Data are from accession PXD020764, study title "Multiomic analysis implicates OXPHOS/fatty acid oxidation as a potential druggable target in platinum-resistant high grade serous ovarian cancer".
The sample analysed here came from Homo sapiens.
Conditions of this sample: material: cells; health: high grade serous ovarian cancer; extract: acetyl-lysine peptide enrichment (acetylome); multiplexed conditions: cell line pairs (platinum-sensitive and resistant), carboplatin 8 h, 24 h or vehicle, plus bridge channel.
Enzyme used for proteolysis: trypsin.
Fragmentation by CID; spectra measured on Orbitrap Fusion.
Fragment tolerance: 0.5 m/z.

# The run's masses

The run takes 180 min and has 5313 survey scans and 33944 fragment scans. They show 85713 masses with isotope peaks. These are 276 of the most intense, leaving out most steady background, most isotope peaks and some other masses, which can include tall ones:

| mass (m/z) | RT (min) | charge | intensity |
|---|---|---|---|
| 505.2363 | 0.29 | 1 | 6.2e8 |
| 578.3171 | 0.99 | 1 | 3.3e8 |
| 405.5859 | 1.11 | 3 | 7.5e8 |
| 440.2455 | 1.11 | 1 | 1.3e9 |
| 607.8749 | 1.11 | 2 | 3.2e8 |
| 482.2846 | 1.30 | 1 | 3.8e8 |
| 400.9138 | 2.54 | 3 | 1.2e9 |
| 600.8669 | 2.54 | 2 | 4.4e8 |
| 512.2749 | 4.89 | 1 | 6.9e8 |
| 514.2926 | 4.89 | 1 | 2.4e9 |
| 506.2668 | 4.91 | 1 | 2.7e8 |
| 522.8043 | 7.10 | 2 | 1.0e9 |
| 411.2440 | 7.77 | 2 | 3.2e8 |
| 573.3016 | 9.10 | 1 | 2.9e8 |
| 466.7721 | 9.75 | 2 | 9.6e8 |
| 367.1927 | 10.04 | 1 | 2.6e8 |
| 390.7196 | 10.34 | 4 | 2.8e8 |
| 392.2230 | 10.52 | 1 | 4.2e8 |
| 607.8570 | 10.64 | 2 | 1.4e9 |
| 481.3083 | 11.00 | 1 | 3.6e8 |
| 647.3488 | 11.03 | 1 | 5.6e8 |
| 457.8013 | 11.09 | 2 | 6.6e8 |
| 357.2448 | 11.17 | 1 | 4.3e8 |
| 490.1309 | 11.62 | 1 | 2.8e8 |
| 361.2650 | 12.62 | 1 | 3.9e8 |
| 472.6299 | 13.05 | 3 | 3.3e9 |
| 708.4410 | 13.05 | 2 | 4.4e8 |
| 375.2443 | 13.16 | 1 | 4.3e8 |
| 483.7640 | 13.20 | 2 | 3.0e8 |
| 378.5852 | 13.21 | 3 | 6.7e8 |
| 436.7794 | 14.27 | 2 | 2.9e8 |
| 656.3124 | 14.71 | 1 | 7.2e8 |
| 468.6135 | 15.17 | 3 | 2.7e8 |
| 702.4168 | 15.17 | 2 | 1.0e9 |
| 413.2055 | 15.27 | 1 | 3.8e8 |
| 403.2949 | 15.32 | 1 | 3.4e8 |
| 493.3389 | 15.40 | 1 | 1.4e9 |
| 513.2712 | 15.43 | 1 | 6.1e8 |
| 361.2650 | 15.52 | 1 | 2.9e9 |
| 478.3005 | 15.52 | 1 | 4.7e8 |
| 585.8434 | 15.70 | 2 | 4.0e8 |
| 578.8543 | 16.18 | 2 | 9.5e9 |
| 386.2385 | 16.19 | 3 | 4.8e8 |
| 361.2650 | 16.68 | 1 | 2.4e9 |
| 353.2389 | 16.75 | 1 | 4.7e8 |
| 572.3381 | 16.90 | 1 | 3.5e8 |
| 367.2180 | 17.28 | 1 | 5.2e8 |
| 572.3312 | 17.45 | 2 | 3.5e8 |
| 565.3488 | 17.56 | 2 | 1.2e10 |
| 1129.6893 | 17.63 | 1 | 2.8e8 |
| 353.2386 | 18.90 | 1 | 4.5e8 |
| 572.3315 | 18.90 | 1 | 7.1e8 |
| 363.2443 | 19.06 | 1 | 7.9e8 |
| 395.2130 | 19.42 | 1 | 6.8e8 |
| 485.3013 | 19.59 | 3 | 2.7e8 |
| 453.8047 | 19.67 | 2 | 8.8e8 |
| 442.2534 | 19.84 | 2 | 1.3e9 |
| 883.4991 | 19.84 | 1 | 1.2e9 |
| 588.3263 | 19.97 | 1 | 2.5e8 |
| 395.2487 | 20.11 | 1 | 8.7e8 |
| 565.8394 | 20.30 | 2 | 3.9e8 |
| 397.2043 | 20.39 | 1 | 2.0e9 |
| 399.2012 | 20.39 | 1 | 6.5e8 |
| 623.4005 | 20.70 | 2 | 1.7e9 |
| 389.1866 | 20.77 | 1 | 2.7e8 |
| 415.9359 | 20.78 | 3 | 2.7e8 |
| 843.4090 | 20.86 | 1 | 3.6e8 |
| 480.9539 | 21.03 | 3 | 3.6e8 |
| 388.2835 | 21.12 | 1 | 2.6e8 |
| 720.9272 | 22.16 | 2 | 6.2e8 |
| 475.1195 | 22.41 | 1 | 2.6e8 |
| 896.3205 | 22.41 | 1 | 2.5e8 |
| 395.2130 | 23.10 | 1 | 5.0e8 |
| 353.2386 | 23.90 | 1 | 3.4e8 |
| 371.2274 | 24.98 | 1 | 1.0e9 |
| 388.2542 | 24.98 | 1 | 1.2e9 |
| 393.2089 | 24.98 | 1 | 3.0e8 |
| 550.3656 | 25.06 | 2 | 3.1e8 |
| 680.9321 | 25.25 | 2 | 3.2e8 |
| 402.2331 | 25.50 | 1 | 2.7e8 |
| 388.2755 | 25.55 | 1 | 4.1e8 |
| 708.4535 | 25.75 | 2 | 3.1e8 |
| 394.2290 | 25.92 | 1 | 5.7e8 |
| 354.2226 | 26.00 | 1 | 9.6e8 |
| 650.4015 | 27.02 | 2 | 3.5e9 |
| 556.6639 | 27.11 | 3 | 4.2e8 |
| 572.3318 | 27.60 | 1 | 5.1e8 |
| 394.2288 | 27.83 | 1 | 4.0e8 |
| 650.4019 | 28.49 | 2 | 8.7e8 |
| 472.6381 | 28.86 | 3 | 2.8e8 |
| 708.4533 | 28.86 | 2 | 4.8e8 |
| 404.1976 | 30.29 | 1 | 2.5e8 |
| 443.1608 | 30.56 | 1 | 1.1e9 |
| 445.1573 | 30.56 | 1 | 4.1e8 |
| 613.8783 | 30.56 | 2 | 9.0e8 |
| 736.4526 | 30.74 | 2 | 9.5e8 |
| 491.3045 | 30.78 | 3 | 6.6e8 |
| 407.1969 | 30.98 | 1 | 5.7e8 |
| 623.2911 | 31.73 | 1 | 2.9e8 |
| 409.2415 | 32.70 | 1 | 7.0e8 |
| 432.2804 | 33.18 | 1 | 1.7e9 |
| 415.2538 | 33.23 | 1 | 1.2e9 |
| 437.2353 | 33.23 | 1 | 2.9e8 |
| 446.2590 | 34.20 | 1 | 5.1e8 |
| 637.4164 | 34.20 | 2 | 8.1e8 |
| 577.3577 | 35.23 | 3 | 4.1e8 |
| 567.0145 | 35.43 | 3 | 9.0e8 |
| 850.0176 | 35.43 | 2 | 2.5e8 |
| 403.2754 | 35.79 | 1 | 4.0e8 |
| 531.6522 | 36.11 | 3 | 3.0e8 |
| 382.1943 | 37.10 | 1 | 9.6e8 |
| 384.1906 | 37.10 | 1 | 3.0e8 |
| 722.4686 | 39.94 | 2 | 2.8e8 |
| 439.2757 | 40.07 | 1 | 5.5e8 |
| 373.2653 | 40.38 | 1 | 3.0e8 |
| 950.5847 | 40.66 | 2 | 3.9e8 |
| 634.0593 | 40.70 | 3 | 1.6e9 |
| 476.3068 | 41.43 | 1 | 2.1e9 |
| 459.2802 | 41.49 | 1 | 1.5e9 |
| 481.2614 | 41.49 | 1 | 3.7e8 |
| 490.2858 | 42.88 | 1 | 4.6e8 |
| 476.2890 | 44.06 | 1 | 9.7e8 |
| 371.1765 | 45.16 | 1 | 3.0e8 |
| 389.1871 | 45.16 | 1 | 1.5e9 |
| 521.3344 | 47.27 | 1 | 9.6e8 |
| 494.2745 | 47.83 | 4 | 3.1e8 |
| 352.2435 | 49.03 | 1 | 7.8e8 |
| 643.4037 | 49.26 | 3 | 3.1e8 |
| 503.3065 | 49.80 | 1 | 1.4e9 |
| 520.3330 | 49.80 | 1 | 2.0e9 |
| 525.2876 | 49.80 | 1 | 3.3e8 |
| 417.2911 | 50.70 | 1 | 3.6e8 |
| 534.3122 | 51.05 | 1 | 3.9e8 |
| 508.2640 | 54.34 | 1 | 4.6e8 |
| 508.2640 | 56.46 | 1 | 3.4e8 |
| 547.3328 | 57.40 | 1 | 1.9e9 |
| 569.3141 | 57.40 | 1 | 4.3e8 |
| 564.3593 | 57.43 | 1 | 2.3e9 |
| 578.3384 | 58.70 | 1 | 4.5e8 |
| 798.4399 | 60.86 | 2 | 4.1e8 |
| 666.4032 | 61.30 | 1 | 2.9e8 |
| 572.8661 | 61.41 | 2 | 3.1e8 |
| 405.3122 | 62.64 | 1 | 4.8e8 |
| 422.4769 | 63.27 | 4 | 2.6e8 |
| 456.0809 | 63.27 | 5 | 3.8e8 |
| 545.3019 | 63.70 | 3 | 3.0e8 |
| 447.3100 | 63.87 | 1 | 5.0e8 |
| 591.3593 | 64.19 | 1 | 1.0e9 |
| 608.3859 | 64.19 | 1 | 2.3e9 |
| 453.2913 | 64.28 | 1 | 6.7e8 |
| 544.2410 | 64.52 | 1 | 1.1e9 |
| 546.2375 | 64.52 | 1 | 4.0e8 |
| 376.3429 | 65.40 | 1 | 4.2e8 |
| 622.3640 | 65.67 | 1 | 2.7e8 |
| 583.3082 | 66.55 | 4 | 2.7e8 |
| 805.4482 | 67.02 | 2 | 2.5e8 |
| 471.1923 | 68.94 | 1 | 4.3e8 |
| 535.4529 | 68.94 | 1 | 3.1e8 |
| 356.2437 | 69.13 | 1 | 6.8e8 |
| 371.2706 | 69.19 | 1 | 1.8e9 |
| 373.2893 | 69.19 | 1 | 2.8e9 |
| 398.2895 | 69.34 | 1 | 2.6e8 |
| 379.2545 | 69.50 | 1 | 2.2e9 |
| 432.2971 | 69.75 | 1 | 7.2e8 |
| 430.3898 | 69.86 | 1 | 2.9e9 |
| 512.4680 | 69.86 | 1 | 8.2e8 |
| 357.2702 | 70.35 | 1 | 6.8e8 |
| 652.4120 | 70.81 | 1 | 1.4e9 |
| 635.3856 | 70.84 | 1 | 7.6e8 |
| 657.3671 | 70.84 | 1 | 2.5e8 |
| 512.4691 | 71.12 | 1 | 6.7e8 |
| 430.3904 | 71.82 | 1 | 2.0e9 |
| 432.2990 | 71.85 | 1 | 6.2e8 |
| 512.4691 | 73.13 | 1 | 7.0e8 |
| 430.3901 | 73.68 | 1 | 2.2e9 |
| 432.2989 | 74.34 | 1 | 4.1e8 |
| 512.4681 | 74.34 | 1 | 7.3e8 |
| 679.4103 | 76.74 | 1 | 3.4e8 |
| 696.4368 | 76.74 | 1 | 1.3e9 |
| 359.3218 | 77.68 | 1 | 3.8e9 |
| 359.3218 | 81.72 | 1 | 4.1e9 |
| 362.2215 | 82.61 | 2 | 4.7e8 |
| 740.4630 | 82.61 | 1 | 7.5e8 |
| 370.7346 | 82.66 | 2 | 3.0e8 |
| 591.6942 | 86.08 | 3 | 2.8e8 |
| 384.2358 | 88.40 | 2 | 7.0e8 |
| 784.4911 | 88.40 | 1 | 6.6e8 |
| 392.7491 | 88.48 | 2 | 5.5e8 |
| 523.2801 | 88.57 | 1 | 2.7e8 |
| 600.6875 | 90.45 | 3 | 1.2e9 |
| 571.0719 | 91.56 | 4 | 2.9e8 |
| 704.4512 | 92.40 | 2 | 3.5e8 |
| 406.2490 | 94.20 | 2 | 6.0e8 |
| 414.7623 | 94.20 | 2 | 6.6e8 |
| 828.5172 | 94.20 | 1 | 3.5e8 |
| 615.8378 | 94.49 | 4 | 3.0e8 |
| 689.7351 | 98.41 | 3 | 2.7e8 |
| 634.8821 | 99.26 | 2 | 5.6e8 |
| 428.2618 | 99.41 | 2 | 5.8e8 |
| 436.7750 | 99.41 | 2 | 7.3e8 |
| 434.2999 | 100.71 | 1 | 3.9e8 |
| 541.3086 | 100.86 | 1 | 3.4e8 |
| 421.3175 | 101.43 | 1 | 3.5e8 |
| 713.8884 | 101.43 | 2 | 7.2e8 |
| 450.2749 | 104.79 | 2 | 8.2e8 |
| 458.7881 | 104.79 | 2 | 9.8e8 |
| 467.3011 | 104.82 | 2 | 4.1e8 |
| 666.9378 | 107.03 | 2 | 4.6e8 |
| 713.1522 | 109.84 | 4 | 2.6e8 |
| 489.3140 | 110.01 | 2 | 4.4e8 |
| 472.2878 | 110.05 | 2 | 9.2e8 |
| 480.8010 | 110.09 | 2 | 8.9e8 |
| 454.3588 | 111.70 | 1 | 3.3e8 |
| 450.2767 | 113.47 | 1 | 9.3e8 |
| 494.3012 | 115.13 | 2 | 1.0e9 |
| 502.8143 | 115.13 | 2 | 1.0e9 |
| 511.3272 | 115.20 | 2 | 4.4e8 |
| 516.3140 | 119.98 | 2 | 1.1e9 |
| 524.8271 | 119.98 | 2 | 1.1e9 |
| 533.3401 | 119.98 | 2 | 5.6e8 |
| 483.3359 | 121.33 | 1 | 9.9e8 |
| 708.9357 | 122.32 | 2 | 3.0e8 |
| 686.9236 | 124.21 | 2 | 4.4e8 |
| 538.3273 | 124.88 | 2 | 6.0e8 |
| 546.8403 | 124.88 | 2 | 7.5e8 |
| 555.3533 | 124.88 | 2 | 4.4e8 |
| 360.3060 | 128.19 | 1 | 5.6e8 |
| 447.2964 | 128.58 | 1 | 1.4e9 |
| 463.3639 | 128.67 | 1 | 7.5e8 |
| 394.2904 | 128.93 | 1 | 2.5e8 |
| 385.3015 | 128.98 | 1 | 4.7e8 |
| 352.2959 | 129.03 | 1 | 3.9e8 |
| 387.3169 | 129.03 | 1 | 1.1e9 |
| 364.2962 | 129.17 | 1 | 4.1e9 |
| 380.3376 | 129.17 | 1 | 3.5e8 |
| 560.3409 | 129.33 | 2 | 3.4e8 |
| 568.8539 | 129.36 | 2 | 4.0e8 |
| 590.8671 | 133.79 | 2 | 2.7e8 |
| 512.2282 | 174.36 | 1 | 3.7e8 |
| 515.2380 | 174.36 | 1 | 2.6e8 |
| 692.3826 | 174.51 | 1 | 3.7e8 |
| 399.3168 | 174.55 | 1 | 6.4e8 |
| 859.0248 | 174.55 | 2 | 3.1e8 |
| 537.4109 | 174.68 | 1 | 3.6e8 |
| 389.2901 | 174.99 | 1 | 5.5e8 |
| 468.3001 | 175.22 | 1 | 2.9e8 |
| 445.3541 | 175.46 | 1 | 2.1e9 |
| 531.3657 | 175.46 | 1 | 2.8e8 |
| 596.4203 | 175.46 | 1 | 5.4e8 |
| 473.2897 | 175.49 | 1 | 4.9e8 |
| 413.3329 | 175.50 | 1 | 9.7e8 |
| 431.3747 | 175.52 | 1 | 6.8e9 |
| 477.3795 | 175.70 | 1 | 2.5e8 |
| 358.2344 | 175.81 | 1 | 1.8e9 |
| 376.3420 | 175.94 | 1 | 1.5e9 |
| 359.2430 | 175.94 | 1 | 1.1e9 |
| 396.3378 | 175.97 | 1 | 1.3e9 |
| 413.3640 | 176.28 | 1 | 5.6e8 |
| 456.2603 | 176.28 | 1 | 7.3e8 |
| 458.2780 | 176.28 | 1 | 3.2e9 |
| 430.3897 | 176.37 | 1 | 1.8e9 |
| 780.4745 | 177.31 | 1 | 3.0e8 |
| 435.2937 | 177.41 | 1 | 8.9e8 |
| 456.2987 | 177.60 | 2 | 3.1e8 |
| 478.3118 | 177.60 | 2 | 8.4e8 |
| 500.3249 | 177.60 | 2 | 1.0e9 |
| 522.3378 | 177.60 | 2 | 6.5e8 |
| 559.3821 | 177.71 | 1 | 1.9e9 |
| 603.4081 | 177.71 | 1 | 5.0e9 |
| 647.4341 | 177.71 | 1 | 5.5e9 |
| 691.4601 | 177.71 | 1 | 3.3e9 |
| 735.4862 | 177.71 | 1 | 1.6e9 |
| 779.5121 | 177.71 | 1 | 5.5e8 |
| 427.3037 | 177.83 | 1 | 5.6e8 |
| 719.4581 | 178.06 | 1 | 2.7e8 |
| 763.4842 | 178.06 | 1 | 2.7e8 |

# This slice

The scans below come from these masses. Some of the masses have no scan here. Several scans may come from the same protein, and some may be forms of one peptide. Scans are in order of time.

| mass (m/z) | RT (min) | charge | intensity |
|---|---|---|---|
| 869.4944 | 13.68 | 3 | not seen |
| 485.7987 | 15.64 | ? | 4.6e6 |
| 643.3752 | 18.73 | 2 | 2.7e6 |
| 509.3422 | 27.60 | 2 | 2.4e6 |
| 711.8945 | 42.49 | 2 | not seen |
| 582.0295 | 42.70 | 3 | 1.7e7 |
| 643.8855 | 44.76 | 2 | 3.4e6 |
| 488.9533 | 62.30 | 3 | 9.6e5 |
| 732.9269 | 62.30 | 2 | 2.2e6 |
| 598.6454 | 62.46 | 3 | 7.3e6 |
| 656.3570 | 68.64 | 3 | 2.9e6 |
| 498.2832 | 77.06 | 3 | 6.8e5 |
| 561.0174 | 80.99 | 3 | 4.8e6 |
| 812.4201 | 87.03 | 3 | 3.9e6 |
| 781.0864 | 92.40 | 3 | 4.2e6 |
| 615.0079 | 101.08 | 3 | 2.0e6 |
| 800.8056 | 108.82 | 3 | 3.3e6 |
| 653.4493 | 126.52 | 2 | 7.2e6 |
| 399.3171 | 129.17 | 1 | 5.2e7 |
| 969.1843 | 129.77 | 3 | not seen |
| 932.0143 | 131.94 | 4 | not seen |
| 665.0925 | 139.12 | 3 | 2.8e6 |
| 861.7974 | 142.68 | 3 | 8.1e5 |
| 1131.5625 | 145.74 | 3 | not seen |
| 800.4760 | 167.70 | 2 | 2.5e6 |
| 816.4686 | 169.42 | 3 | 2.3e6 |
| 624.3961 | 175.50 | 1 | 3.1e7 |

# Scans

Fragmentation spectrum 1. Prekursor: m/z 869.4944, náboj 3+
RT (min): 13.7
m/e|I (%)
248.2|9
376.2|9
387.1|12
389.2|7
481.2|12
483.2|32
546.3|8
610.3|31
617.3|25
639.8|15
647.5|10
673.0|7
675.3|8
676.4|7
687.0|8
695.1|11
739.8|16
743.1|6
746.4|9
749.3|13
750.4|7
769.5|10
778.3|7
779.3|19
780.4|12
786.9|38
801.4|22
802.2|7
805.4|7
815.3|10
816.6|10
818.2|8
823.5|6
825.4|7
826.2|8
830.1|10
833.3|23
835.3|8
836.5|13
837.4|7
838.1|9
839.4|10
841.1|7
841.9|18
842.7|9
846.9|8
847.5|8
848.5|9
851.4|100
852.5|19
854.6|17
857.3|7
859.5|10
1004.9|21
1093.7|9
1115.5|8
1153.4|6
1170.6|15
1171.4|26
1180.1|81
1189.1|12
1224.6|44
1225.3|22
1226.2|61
Peak labels: no ion series assigned
Suggested sequence: no reliable match

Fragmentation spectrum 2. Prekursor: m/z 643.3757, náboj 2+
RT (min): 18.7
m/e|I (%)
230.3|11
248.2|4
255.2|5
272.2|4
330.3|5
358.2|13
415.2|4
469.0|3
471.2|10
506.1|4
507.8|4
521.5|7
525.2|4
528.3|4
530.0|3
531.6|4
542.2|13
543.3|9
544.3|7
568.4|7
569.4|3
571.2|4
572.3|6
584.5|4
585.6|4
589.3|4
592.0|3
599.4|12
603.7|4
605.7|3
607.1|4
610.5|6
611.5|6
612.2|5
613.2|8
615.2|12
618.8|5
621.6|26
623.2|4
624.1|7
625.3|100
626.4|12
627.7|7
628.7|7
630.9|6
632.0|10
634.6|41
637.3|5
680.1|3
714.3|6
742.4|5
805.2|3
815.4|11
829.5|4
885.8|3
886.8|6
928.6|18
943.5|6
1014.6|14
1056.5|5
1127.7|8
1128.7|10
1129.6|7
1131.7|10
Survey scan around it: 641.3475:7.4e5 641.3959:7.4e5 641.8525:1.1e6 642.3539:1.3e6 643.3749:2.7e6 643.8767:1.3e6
Peak labels: 272.2 y2 +PR; 714.3 y6; 815.4 y7 +T; 928.6 y8 +L; 358.2 b1 +(tmt)-Q; 471.2 b2 +L; 572.3 b3 +T; 742.4 b4 +K(ac); 829.5 b5 +S; 943.5 b6 +N; 1014.6 b7 +A; 255.2 y2-NH3; 330.3 a1; 634.6 p-H2O++
Suggested sequence: (tmt)-QLTK(ac)SNAPR
Confidence: high

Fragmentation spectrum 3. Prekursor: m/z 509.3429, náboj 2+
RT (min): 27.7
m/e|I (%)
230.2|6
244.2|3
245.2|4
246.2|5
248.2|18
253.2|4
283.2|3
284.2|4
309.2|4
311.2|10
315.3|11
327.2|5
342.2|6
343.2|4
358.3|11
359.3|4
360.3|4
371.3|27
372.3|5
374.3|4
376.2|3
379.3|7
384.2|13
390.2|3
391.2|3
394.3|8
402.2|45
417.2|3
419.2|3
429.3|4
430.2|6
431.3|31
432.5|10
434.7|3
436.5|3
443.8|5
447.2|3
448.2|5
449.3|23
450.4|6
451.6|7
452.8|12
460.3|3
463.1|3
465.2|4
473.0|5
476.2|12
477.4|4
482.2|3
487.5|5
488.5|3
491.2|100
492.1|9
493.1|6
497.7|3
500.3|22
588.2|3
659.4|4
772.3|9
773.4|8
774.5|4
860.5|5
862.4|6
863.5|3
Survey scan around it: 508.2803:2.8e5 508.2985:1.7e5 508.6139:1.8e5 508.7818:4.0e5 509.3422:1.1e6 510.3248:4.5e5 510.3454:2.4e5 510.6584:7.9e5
Peak labels: no ion series assigned
Suggested sequence: unknown

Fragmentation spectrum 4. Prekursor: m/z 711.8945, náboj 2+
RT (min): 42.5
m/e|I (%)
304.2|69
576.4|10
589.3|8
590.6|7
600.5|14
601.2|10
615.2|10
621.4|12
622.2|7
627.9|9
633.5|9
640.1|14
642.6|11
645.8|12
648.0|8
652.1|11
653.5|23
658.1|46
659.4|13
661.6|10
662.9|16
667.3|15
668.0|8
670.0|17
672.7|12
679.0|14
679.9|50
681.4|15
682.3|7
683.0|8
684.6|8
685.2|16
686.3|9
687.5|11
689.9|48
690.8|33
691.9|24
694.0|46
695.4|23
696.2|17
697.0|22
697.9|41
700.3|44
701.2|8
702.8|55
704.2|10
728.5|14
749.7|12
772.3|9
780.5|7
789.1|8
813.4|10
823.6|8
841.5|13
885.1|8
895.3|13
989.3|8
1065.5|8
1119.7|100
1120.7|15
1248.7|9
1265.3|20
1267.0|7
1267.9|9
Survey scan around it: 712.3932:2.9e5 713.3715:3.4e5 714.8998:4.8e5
Peak labels: 304.2 y2 +ER; 695.4 y5 +LYD; 895.3 y7 +SI; 1065.5 y8 +K(ac); 615.2 b3 +(tmt)-QK(ac)S; 728.5 b4 +I; 841.5 b5 +L; 1119.7 b7 +YD; 1248.7 b8 +E; 823.6 b5-H2O; 702.8 p-H2O++; 1120.7 b7 M+1
Suggested sequence: (tmt)-QK(ac)SILYDER
Confidence: high

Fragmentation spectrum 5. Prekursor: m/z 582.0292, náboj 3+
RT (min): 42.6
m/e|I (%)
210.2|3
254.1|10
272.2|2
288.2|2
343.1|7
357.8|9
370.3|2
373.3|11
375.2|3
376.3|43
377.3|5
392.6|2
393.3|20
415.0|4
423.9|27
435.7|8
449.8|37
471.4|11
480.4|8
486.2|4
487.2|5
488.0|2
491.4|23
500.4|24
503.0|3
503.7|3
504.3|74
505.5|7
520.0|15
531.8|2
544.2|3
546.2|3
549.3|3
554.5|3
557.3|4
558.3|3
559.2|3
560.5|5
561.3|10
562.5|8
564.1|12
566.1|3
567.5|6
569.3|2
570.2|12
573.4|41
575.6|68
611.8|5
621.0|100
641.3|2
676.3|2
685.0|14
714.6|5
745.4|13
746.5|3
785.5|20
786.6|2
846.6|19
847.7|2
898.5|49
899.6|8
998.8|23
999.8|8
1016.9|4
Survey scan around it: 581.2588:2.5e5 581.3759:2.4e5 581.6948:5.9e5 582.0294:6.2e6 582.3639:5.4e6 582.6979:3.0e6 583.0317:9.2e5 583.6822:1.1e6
Peak labels: 487.2 y4; 544.2 y5 +G; 714.6 y6 +K(ac); 357.8 y6++; 898.5 y8 +AI; 449.8 y8++; 500.4 y9++ +T; 343.1 b1 +(tmt)-I; 561.3 b3 +AF; 745.4 b5 +AI; 373.3 b5++; 846.6 b6 +T; 423.9 b6++; 785.5 b13++; 370.3 y3-H2O; 491.4 y9-H2O++; 488.0 y4 M+1; 746.5 b5 M+1; 847.7 b6 M+1; 899.6 y8 M+1
Suggested sequence: (tmt)-IAFAITAIK(ac)GVGRR
Confidence: low

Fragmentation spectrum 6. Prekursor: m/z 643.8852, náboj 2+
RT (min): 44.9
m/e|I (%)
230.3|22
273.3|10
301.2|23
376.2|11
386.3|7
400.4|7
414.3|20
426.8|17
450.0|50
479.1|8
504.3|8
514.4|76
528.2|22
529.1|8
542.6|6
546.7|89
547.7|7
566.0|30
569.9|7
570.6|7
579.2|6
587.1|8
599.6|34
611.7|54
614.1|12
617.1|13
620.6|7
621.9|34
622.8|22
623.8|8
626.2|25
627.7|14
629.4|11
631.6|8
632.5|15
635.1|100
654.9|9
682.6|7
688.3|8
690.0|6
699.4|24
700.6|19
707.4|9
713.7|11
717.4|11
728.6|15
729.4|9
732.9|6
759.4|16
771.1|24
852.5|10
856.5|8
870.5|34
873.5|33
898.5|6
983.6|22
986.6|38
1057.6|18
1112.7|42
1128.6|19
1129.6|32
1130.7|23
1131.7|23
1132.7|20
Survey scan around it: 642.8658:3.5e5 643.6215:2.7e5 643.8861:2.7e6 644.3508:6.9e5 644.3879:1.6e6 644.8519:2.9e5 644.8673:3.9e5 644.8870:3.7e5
Peak labels: 688.3 y5; 759.4 y6 +A; 873.5 y7 +N; 986.6 y8 +L; 301.2 b1 +(tmt)-A; 414.3 b2 +L; 528.2 b3 +N; 870.5 b6 +ATK(ac); 983.6 b7 +L; 1112.7 b8 +E; 400.4 y3-NH3; 856.5 y7-NH3; 852.5 b6-H2O; 273.3 a1; 386.3 a2; 635.1 p-H2O++; 529.1 b3 M+1
Suggested sequence: (tmt)-ALNATK(ac)LER
Confidence: high

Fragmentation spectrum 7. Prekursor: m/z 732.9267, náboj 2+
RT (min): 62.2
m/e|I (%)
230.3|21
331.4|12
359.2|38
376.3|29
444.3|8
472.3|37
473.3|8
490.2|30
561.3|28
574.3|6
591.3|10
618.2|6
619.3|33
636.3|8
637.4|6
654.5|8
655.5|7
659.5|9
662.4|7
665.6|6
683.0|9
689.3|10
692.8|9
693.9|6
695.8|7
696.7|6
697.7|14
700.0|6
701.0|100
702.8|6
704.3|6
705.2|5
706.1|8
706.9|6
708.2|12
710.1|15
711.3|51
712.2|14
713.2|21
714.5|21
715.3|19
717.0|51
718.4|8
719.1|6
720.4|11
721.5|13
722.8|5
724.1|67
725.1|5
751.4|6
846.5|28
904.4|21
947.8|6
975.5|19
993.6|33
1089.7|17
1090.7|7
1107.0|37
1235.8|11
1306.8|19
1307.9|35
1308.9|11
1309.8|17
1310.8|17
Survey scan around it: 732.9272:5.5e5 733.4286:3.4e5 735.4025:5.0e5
Peak labels: 376.3 y1 +K(tmt); 490.2 y2 +N; 561.3 y3 +A; 846.5 y5 +DK(ac); 993.6 y6 +F; 359.2 b1 +(tmt)-E; 472.3 b2 +L; 619.3 b3 +F; 904.4 b5 +DK(ac); 975.5 b6 +A; 714.5 y4-NH3; 444.3 a2; 591.3 a3; 1089.7 b7 or y7-NH3; 724.1 p-H2O++
Suggested sequence: (tmt)-ELFDK(ac)ANK(tmt)
Confidence: high

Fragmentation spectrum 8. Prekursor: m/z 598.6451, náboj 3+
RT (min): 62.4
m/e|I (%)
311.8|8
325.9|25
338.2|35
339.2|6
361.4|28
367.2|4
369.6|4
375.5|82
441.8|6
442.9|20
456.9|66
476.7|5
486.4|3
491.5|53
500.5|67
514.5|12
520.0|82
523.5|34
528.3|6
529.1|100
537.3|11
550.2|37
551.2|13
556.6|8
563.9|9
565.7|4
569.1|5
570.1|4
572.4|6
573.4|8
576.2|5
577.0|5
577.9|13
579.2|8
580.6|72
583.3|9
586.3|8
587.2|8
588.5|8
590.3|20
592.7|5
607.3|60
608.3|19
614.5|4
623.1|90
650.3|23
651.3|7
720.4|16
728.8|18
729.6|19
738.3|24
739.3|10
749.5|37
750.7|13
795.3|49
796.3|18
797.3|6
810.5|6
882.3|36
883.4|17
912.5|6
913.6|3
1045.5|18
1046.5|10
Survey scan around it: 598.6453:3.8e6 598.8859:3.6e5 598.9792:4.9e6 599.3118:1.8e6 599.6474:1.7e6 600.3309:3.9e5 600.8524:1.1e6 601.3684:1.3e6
Peak labels: 338.2 y2 +YR; 550.2 y4 +PD; 607.3 y5 +G; 738.3 y6 +M; 369.6 y6++; 795.3 y7 +G; 882.3 y8 +S; 441.8 y8++; 1045.5 y9 +Y; 523.5 y9++; 367.2 b1 +(tmt)-H; 537.3 b3 +IG; 650.3 b4 +L; 325.9 b4++; 749.5 b5 +V; 375.5 b5++; 912.5 b6 +Y; 456.9 b6++; 500.5 b7++ +S; 529.1 b8++ +G; 623.1 b10++ +MG; 728.8 b12++ +PD; 810.5 b13++ +Y; 563.9 y10-H2O++; 491.5 b7-H2O++; 520.0 b8-H2O++; 551.2 y4 M+1; 608.3 y5 M+1; 651.3 b4 M+1; 739.3 y6 M+1; 796.3 y7 M+1; 883.4 y8 M+1; 913.6 b6 M+1; 1046.5 y9 M+1
Suggested sequence: (tmt)-HIGLVYSGMGPDYR
Confidence: high

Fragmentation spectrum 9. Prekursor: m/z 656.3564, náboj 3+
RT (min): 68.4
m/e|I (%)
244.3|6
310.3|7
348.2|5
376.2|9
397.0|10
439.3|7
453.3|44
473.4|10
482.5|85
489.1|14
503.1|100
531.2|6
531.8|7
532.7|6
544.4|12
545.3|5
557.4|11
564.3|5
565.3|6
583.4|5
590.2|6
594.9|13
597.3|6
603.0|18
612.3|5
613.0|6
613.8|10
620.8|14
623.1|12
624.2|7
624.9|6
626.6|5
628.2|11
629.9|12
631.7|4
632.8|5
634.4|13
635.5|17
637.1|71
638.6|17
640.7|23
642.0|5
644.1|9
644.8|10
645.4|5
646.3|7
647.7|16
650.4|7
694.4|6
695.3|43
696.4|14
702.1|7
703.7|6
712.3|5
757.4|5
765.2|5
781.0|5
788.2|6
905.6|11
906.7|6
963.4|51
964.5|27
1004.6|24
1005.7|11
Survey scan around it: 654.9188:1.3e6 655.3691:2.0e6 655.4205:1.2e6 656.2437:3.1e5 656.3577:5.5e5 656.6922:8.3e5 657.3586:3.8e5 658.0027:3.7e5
Peak labels: 565.3 y4; 694.4 y5 +E; 963.4 y8 +PTA; 482.5 y8++; 531.8 y9++ +V; 637.1 y11++ +PI; 695.3 b5; 397.0 b6++ +P; 905.6 b7 +I; 1004.6 b8 +V; 503.1 b8++; 702.1 b12++; 473.4 y8-H2O++; 564.3 b4-H2O; 453.3 a3 or b7++; 696.4 b5 M+1; 906.7 b7 M+1; 964.5 y8 M+1; 1005.7 b8 M+1
Suggested sequence: (tmt)-HGGTIPIVPTAEFQDR
Confidence: fairly high

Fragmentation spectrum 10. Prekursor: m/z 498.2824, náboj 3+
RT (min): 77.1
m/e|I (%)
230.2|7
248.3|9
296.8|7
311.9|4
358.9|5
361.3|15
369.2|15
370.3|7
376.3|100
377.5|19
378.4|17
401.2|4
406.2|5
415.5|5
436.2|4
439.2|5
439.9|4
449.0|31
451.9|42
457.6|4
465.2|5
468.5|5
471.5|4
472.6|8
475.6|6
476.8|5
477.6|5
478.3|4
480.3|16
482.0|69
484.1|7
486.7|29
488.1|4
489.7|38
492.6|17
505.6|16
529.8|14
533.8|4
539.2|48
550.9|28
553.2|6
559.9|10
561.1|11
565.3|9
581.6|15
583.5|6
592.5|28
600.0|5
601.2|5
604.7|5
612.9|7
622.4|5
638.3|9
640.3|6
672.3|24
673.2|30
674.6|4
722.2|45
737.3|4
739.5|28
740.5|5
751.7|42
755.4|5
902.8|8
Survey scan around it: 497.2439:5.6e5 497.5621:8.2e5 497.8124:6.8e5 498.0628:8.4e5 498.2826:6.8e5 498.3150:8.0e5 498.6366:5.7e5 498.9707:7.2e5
Peak labels: no ion series assigned
Suggested sequence: no reliable match

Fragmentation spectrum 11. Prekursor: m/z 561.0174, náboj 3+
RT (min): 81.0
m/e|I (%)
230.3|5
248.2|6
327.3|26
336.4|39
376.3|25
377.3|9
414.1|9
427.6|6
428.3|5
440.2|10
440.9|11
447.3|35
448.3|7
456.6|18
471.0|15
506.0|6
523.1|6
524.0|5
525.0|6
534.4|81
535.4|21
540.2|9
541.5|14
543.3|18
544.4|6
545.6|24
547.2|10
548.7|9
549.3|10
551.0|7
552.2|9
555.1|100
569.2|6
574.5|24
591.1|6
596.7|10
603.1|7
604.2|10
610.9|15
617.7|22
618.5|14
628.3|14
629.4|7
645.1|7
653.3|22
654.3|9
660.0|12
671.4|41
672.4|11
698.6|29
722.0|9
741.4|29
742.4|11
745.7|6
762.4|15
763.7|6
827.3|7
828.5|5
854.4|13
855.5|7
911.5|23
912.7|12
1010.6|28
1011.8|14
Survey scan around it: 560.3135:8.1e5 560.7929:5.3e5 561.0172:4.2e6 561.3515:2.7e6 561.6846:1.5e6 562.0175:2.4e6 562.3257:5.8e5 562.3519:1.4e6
Peak labels: 376.3 y1 +K(tmt); 447.3 y2 +A; 534.4 y3 +S; 671.4 y4 +H; 336.4 y4++; 414.1 y6++ +GV; 471.0 y7++ +I; 628.3 b4; 741.4 b5 +I; 854.4 b6 +I; 911.5 b7 +G; 456.6 b7++; 1010.6 b8 +V; 506.0 b8++; 574.5 b9++ +H; 617.7 b10++ +S; 660.0 y11-H2O++; 653.3 b11++ or y4-H2O; 555.1 p-H2O+++; 377.3 y1 M+1; 448.3 y2 M+1; 535.4 y3 M+1; 629.4 b4 M+1; 672.4 y4 M+1; 742.4 b5 M+1; 855.5 b6 M+1; 912.7 b7 M+1; 1011.8 b8 M+1
Suggested sequence: (tmt)-DGLLIIGVHSAK(tmt)
Confidence: high

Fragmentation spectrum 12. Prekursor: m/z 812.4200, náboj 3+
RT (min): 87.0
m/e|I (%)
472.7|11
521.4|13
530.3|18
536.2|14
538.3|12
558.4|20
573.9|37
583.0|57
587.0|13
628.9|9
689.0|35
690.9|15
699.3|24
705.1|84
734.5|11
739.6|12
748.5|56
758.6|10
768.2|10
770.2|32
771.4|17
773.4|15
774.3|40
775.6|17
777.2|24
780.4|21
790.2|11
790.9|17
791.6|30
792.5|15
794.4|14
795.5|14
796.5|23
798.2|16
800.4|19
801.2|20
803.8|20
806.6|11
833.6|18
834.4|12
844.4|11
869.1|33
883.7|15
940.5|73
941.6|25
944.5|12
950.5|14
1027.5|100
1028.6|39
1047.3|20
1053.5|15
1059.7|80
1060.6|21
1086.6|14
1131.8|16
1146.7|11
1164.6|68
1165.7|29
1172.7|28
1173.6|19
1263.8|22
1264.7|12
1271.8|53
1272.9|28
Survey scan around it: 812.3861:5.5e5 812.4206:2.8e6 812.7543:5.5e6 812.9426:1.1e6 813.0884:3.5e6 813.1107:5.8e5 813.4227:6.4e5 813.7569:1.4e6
Peak labels: 536.2 y4; 699.3 y5 +Y; 770.2 y6 +A; 883.7 y7 +L; 940.5 y8 +G; 1027.5 y9 +S; 1164.6 y10 +H; 583.0 y10++; 1263.8 y11 +V; 689.0 y12++ +I; 1047.3 y19++; 558.4 b4; 774.3 b6 +SE; 944.5 b7 +K(ac); 1059.7 b8 +D; 1172.7 b9 +I; 587.0 b9++; 1271.8 b10 +V; 705.1 b11++ +H; 748.5 b12++ +S; 777.2 b13++ +G; 833.6 b14++ +L; 869.1 b15++ +A; 950.5 b16++ +Y; 739.6 b12-H2O++; 530.3 b8++ or a4; 806.6 p-H2O+++; 771.4 y6 M+1; 941.6 y8 M+1; 1028.6 y9 M+1; 1060.6 b8 M+1; 1165.7 y10 M+1; 1173.6 b9 M+1; 1264.7 y11 M+1; 1272.9 b10 M+1
Suggested sequence: (tmt)-ISGASEK(ac)DIVHSGLAYTMER
Confidence: high

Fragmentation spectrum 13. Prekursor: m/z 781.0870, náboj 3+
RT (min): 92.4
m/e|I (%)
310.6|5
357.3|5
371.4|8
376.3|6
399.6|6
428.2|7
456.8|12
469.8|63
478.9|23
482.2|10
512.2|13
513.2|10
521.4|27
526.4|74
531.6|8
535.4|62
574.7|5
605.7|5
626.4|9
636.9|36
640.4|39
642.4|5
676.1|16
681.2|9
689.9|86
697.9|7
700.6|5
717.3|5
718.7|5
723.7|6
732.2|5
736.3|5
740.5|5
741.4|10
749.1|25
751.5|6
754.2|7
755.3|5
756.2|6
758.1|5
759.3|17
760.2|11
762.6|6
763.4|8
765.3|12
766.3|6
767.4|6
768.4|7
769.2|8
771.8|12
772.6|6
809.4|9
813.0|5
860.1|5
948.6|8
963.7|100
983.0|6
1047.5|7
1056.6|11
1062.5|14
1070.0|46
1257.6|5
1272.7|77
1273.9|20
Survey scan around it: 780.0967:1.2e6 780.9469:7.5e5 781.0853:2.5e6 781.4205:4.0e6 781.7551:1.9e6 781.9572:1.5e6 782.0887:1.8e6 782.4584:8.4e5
Compared with scan 9, this peptide measures about 374.19 Da heavier. Shared peaks include scan 9's y8, y8++ and y9++. Moved by the same mass, divided by the ion's charge: scan 9's b8++ to 689.9 (b11++ here).
Peak labels: 765.3 y6; 963.7 y8 +PT; 482.2 y8++; 1062.5 y9 +V; 531.6 y9++; 1272.7 y11 +PI; 983.0 y18++; 741.4 b4; 371.4 b4++; 478.9 b7++ +GGT; 535.4 b8++ +I; 640.4 b10++ +PI; 689.9 b11++ +V; 763.4 y14-H2O++; 681.2 b11-H2O++; 636.9 y11++ or y17+++; 766.3 y6 M+1
Suggested sequence: (tmt)-FGK(ac)HGGTIPIVPTAEFQDR
Confidence: high

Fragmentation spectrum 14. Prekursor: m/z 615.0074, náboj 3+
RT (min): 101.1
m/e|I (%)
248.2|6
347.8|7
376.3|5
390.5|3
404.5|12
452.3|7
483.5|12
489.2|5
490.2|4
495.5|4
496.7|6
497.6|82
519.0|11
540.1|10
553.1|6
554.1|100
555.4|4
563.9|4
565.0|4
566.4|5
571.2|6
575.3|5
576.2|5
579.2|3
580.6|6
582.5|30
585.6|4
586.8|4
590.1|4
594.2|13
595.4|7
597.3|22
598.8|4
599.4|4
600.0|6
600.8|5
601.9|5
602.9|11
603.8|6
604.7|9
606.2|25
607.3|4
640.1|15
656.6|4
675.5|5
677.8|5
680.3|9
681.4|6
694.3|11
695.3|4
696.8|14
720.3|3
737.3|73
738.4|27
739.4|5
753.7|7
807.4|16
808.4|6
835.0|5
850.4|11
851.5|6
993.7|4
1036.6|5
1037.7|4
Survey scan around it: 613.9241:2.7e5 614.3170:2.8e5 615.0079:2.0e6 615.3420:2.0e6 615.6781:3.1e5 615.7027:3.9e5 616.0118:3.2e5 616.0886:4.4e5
Peak labels: 452.3 y3 +NYR; 680.3 y5 +DL; 737.3 y6 +G; 850.4 y7 +L; 1036.6 y8 +W; 519.0 y8++; 575.3 y9++ +I; 694.3 b4; 807.4 b5 +I; 404.5 b5++; 497.6 b6++ +W; 554.1 b7++ +L; 582.5 b8++ +G; 640.1 b9++ +D; 696.8 b10++ +L; 835.0 b12++ +NY; 695.3 b4 M+1; 738.4 y6 M+1; 808.4 b5 M+1; 851.5 y7 M+1; 1037.7 y8 M+1
Suggested sequence: (tmt)-HEVVIWLGDLNYR
Confidence: high

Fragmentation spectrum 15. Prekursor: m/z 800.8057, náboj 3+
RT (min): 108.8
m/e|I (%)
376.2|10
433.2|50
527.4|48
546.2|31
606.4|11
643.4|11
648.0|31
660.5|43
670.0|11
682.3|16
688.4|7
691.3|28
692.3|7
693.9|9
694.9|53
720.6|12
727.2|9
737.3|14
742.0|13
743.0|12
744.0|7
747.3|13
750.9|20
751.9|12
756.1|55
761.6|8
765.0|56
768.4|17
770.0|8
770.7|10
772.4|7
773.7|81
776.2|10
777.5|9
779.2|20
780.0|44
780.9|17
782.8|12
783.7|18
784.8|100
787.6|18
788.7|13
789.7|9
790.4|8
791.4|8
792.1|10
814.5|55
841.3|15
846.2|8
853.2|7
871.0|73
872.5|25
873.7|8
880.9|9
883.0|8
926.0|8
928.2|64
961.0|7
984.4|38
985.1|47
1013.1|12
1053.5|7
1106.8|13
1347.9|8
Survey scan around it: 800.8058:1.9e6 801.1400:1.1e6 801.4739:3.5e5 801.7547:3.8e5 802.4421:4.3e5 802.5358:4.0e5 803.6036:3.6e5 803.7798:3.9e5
Peak labels: 376.2 y1 +K(tmt); 433.2 y2 +G; 546.2 y3 +L; 660.5 y4 +N; 773.7 y5 +L; 872.5 y6 +V; 1106.8 y8 +SF; 1347.9 y10 +AK(ac); 841.3 b6; 1053.5 b8 +PD; 527.4 b8++; 648.0 b10++ +AK(ac); 691.3 b11++ +S; 765.0 b12++ +F; 814.5 b13++ +V; 871.0 b14++ +L; 928.2 b15++ +N; 984.4 b16++ +L; 1013.1 b17++ +G; 682.3 b11-H2O++; 756.1 b12-H2O++; 643.4 y4-NH3 or a4
Suggested sequence: (tmt)-VRGEVAPDAK(ac)SFVLNLGK(tmt)
Confidence: high

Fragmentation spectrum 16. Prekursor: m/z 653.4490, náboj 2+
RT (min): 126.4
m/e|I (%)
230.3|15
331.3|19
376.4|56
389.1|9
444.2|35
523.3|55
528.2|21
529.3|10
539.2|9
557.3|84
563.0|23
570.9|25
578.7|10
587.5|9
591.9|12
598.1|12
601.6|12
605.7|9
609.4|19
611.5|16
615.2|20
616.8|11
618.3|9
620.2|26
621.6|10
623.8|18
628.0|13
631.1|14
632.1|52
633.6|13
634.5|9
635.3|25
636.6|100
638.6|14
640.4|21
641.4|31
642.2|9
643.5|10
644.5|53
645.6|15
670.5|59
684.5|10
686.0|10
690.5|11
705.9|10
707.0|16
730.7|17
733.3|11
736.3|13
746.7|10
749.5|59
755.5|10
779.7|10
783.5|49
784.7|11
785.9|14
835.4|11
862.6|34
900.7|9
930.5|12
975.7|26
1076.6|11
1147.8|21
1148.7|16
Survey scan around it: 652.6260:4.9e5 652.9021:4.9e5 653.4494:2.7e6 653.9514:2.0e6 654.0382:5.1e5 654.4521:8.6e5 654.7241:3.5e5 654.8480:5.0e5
Peak labels: 376.4 y1 +K(tmt); 523.3 y2 +F; 636.6 y3 +L; 749.5 y4 +I; 862.6 y5 +L; 975.7 y6 +L; 331.3 b1 +(tmt)-T; 444.2 b2 +L; 557.3 b3 +L; 670.5 b4 +I; 783.5 b5 +L; 930.5 b6 +F; 618.3 y3-H2O; 644.5 p-H2O++
Suggested sequence: (tmt)-TLLILFK(tmt)
Confidence: low
Not ruled out: (tmt)-TLLIIFK(tmt) (low)
These differ only by I and L, which have the same mass.

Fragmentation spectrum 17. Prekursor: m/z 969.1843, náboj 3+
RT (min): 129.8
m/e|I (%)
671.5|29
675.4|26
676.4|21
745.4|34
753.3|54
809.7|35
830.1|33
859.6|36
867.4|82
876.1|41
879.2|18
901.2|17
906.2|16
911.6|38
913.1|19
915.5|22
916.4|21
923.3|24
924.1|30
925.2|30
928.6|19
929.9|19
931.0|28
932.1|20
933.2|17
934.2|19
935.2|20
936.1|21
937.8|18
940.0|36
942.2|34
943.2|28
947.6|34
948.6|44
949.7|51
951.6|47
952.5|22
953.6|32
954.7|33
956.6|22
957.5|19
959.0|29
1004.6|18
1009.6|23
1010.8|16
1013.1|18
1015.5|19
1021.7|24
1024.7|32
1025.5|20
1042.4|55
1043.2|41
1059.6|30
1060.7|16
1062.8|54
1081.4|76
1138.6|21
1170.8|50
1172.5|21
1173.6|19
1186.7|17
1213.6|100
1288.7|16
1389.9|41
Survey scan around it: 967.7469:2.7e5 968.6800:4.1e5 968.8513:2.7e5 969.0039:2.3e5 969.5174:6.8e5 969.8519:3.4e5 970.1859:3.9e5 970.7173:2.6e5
Peak labels: 745.4 y7; 859.6 y8 +N; 1059.6 y10 +SL; 1004.6 b8; 671.5 b11++ +TVH; 753.3 b12++ +Y; 809.7 b13++ +L; 867.4 b14++ +D; 1186.7 b10-H2O; 1060.7 y10 M+1
Suggested sequence: (tmt)-SMIASTAITVHYLDLSLNPSGEVTR selected as M+1
Confidence: low
Not ruled out: (tmt)-SMIASTAITVHYLDLSLN(deam)PSGEVTR (very low)
Either deamidation, or the instrument picked a heavier isotope.

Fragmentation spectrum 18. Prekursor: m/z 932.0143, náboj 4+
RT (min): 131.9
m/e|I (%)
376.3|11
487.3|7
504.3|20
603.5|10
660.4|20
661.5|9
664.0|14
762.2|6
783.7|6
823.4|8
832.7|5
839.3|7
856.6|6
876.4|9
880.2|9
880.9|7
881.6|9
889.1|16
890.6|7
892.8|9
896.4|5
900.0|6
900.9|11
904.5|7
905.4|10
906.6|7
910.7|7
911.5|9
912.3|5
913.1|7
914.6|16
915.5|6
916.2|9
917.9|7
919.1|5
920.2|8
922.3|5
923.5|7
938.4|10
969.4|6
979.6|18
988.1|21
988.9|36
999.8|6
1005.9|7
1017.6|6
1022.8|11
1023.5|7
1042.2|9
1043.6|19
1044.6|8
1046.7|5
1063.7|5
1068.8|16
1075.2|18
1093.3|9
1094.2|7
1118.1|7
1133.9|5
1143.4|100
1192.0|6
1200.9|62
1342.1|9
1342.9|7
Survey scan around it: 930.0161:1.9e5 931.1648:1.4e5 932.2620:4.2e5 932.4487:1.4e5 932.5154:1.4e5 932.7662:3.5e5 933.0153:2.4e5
Peak labels: 376.3 y1 +K(tmt); 504.3 y2 +Q; 603.5 y3 +V; 660.4 y4 +G; 823.4 y5 +Y; 1043.6 y7 +YG; 664.0 y10++ +PSV; 905.4 y23+++; 988.1 b16++; 1093.3 b18++ +PL; 1342.1 b23++; 1022.8 b26+++ +YGY; 487.3 y2-NH3; 661.5 y4 M+1; 1044.6 y7 M+1
Suggested sequence: (tmt)-QIAAK(ac)IDSIPHLNNSTPLVDPSVYGYGVQK(tmt)
Confidence: high

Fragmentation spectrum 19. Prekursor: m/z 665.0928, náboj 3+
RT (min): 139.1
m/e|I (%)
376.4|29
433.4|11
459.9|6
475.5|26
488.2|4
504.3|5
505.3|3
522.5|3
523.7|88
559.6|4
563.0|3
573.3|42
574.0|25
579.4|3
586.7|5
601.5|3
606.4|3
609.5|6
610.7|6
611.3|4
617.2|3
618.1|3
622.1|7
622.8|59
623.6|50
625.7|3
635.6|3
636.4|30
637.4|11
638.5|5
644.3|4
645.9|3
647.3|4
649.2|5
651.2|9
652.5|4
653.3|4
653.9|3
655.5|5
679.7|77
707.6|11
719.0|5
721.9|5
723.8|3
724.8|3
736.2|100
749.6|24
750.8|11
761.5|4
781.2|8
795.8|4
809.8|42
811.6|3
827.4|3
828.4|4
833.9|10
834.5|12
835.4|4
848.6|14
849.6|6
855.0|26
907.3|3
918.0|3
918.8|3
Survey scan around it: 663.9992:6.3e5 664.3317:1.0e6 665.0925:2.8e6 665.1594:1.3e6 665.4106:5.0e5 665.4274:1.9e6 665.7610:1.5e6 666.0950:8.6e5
Peak labels: 376.4 y1 +K(tmt); 636.4 y3 +IF; 749.6 y4 +I; 848.6 y5 +V; 579.4 b3 +(tmt)-VLH; 573.3 b9++; 622.8 b10++ +V; 679.7 b11++ +I; 736.2 b12++ +I; 809.8 b13++ +F; 523.7 y2 or b8++; 637.4 y3 M+1; 849.6 y5 M+1
Suggested sequence: (tmt)-VLHPLEGAVVIIFK(tmt)
Confidence: high

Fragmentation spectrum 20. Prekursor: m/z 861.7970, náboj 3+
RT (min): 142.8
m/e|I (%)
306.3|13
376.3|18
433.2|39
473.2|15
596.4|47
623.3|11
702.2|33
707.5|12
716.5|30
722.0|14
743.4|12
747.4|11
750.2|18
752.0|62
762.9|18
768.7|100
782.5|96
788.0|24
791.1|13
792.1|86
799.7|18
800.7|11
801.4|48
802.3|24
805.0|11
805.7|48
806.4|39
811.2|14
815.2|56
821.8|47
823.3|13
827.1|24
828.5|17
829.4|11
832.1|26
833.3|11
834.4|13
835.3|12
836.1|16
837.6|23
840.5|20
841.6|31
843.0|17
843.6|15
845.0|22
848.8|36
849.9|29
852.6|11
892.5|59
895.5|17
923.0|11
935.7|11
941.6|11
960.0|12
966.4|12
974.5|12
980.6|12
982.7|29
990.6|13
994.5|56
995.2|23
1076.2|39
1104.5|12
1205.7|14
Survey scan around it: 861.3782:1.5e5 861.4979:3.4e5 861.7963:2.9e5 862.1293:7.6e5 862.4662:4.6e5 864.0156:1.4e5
Peak labels: 376.3 y1 +K(tmt); 433.2 y2 +G; 596.4 y3 +Y; 782.5 y4 +W; 895.5 y5 +L; 982.7 y6 +S; 941.6 y14++; 702.2 b6; 623.3 b11++; 716.5 b12++ +W; 752.0 b13++ +A; 801.4 b14++ +V; 845.0 b15++ +S; 994.5 b17++ +LW; 1076.2 b18++ +Y; 1104.5 b19++ +G; 707.5 b12-H2O++; 836.1 b15-H2O++; 892.5 b16-H2O++ or y13++
Suggested sequence: (tmt)-GGVTSAPQNGFWAVSLWYGK(tmt)
Confidence: high

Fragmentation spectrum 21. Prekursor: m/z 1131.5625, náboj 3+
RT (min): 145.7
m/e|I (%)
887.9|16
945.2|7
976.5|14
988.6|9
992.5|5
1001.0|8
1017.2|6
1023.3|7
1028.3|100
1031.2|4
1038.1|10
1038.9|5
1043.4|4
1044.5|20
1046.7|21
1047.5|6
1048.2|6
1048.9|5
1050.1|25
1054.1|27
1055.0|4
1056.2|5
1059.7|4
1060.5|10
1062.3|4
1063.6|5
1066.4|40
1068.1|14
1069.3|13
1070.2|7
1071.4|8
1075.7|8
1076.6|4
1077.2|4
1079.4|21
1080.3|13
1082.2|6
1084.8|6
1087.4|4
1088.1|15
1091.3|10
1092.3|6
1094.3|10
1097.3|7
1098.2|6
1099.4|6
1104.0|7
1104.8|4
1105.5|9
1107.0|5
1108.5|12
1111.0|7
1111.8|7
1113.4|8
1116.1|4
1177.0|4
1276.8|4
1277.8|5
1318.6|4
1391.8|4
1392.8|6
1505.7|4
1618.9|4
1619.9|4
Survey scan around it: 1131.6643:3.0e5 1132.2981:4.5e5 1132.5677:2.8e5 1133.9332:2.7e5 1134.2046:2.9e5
Peak labels: 1276.8 y8; 1391.8 y9 +D; 887.9 y13++; 1094.3 y16++ +IWN; 1318.6 b11; 1618.9 b13 +WN; 1001.0 b17++; 1619.9 b13 M+1
Suggested sequence: (tmt)-C(cam)IAVGESDGSIWNPDGIDPK(ac)ELEDFK(tmt) selected as M+1
Confidence: very low
Not ruled out: (tmt)-EDELTITEGEWLEVIEEGDADEWVK(tmt) (very low); (tmt)-C(cam)IAVGESDGSIWN(deam)PDGIDPK(ac)ELEDFK(tmt) (very low)

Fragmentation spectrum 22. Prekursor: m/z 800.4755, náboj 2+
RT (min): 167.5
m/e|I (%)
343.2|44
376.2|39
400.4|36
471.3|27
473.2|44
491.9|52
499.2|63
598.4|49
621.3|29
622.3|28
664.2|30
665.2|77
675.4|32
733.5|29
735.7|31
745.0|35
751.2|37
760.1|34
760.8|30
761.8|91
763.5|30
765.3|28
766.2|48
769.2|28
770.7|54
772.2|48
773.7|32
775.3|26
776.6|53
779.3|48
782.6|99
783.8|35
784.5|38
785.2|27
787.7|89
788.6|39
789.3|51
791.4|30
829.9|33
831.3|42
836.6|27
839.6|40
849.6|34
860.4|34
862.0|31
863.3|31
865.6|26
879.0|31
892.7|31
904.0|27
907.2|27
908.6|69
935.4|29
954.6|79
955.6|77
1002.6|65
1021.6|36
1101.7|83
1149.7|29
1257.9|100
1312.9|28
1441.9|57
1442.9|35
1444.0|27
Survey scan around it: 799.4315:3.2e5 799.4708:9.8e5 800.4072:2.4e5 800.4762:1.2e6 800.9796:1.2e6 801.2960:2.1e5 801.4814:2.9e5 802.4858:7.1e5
Peak labels: 839.6 y6; 1002.6 y7 +Y; 1101.7 y8 +V; 1257.9 y10 +GV; 343.2 b1 +(tmt)-L; 400.4 b2 +G; 499.2 b3 +V; 598.4 b4 +V; 908.6 b6 +YF; 1021.6 b7 +L; 1149.7 b8 +Q; 1312.9 b9 +Y; 471.3 a3; 733.5 a5; 791.4 p-H2O++
Suggested sequence: (tmt)-LGVVYFLQYIR
Confidence: high

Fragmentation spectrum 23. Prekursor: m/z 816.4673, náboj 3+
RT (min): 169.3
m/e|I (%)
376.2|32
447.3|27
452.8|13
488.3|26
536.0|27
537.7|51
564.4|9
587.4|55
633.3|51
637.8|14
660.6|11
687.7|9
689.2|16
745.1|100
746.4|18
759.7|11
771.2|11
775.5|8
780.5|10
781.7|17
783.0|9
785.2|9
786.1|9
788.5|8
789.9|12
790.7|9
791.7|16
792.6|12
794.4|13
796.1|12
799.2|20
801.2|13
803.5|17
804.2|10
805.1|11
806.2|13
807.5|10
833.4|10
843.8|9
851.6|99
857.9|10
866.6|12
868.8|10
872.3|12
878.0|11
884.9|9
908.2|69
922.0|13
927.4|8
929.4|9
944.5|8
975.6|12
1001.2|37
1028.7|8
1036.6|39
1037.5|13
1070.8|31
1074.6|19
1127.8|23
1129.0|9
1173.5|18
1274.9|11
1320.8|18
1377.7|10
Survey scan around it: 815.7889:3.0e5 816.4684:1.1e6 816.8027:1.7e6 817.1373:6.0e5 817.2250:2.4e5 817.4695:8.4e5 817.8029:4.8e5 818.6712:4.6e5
Peak labels: 376.2 y1 +K(tmt); 447.3 y2 +A; 633.3 y3 +W; 746.4 y4 +L; 1070.8 y7 +PNL; 536.0 y7++; 1127.8 y8 +G; 564.4 y8++; 1274.9 y9 +F; 637.8 y9++; 687.7 y10++ +V; 975.6 b7; 1074.6 b8 +V; 1173.5 b9 +V; 587.4 b9++; 1320.8 b10 +F; 1377.7 b11 +G; 851.6 b14++ +PNL; 908.2 b15++ +L; 1001.2 b16++ +W; 1036.6 b17++ +A; 786.1 b13-H2O++; 1129.0 y8 M+1
Suggested sequence: (tmt)-MTNTNLAVVFGPNLLWAK(tmt)
Confidence: high

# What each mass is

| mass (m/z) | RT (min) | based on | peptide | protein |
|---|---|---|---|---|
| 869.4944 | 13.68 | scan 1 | unknown | - |
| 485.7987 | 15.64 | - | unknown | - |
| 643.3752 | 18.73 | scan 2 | (tmt)-QLTK(ac)SNAPR | GLUD1 (or a close relative) |
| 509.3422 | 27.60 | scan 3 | unknown | - |
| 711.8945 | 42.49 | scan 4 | (tmt)-QK(ac)SILYDER | PSMA2 |
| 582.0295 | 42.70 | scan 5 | (tmt)-IAFAITAIK(ac)GVGRR (uncertain) | RPS18, if the peptide is right |
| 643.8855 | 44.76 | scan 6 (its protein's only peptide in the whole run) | (tmt)-ALNATK(ac)LER | DCAF13 (rests on one peptide) |
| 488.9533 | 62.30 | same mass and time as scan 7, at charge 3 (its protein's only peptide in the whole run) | (tmt)-ELFDK(ac)ANK(tmt) | TMEM256 (rests on one peptide) |
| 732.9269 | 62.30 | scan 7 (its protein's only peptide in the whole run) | (tmt)-ELFDK(ac)ANK(tmt) | TMEM256 (rests on one peptide) |
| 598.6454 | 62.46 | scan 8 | (tmt)-HIGLVYSGMGPDYR | PSMA2 |
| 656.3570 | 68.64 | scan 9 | (tmt)-HGGTIPIVPTAEFQDR | GLUD1 |
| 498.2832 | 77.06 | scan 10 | unknown | - |
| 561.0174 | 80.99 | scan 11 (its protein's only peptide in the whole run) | (tmt)-DGLLIIGVHSAK(tmt) | NHLRC2 (rests on one peptide) |
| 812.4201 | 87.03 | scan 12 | (tmt)-ISGASEK(ac)DIVHSGLAYTMER | GLUD1 |
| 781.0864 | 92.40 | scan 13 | (tmt)-FGK(ac)HGGTIPIVPTAEFQDR | GLUD1 |
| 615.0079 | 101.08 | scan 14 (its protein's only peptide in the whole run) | (tmt)-HEVVIWLGDLNYR | OCRL (rests on one peptide) |
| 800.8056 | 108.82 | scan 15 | (tmt)-VRGEVAPDAK(ac)SFVLNLGK(tmt) | LGALS1 |
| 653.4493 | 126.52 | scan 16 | (tmt)-TLLILFK(tmt) (I or L uncertain) | ARHGAP1 (or a close relative) |
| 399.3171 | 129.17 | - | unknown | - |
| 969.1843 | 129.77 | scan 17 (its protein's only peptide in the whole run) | (tmt)-SMIASTAITVHYLDLSLNPSGEVTR selected as M+1 (only a guess) | ALCAM, if the peptide is right (rests on one peptide) |
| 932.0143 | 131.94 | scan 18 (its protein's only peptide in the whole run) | (tmt)-QIAAK(ac)IDSIPHLNNSTPLVDPSVYGYGVQK(tmt) | FUBP3 (rests on one peptide) |
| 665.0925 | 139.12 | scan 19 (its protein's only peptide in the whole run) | (tmt)-VLHPLEGAVVIIFK(tmt) | ALCAM (rests on one peptide) |
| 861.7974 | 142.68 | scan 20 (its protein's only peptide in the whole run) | (tmt)-GGVTSAPQNGFWAVSLWYGK(tmt) | TRIM27 (rests on one peptide) |
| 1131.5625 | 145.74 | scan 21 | (tmt)-C(cam)IAVGESDGSIWNPDGIDPK(ac)ELEDFK(tmt) selected as M+1 (only a guess) | GLUD1 (or a close relative), if the peptide is right |
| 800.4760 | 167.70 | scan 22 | (tmt)-LGVVYFLQYIR | SEL1L |
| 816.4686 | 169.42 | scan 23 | (tmt)-MTNTNLAVVFGPNLLWAK(tmt) | ARHGAP1 |
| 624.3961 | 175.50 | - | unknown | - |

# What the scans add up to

- Scans 2, 9, 12 and 13: 4 peptides of Glutamate dehydrogenase 1, mitochondrial (GLUD1, P00367). These scans cover residues 387-395 and 478-516 of its 558 residues. 1 of the peptides could also come from a close relative. Scan 21 may belong here too.
- Scans 4 and 8: 2 peptides of Proteasome subunit alpha type-2 (PSMA2, P25787). These scans cover residues 52-60 and 71-84 of its 234 residues.
- Scans 16 and 23: 2 peptides of Rho GTPase-activating protein 1 (ARHGAP1, Q07960). These scans cover residues 169-175 and 387-404 of its 439 residues. 1 of the peptides could also come from a close relative.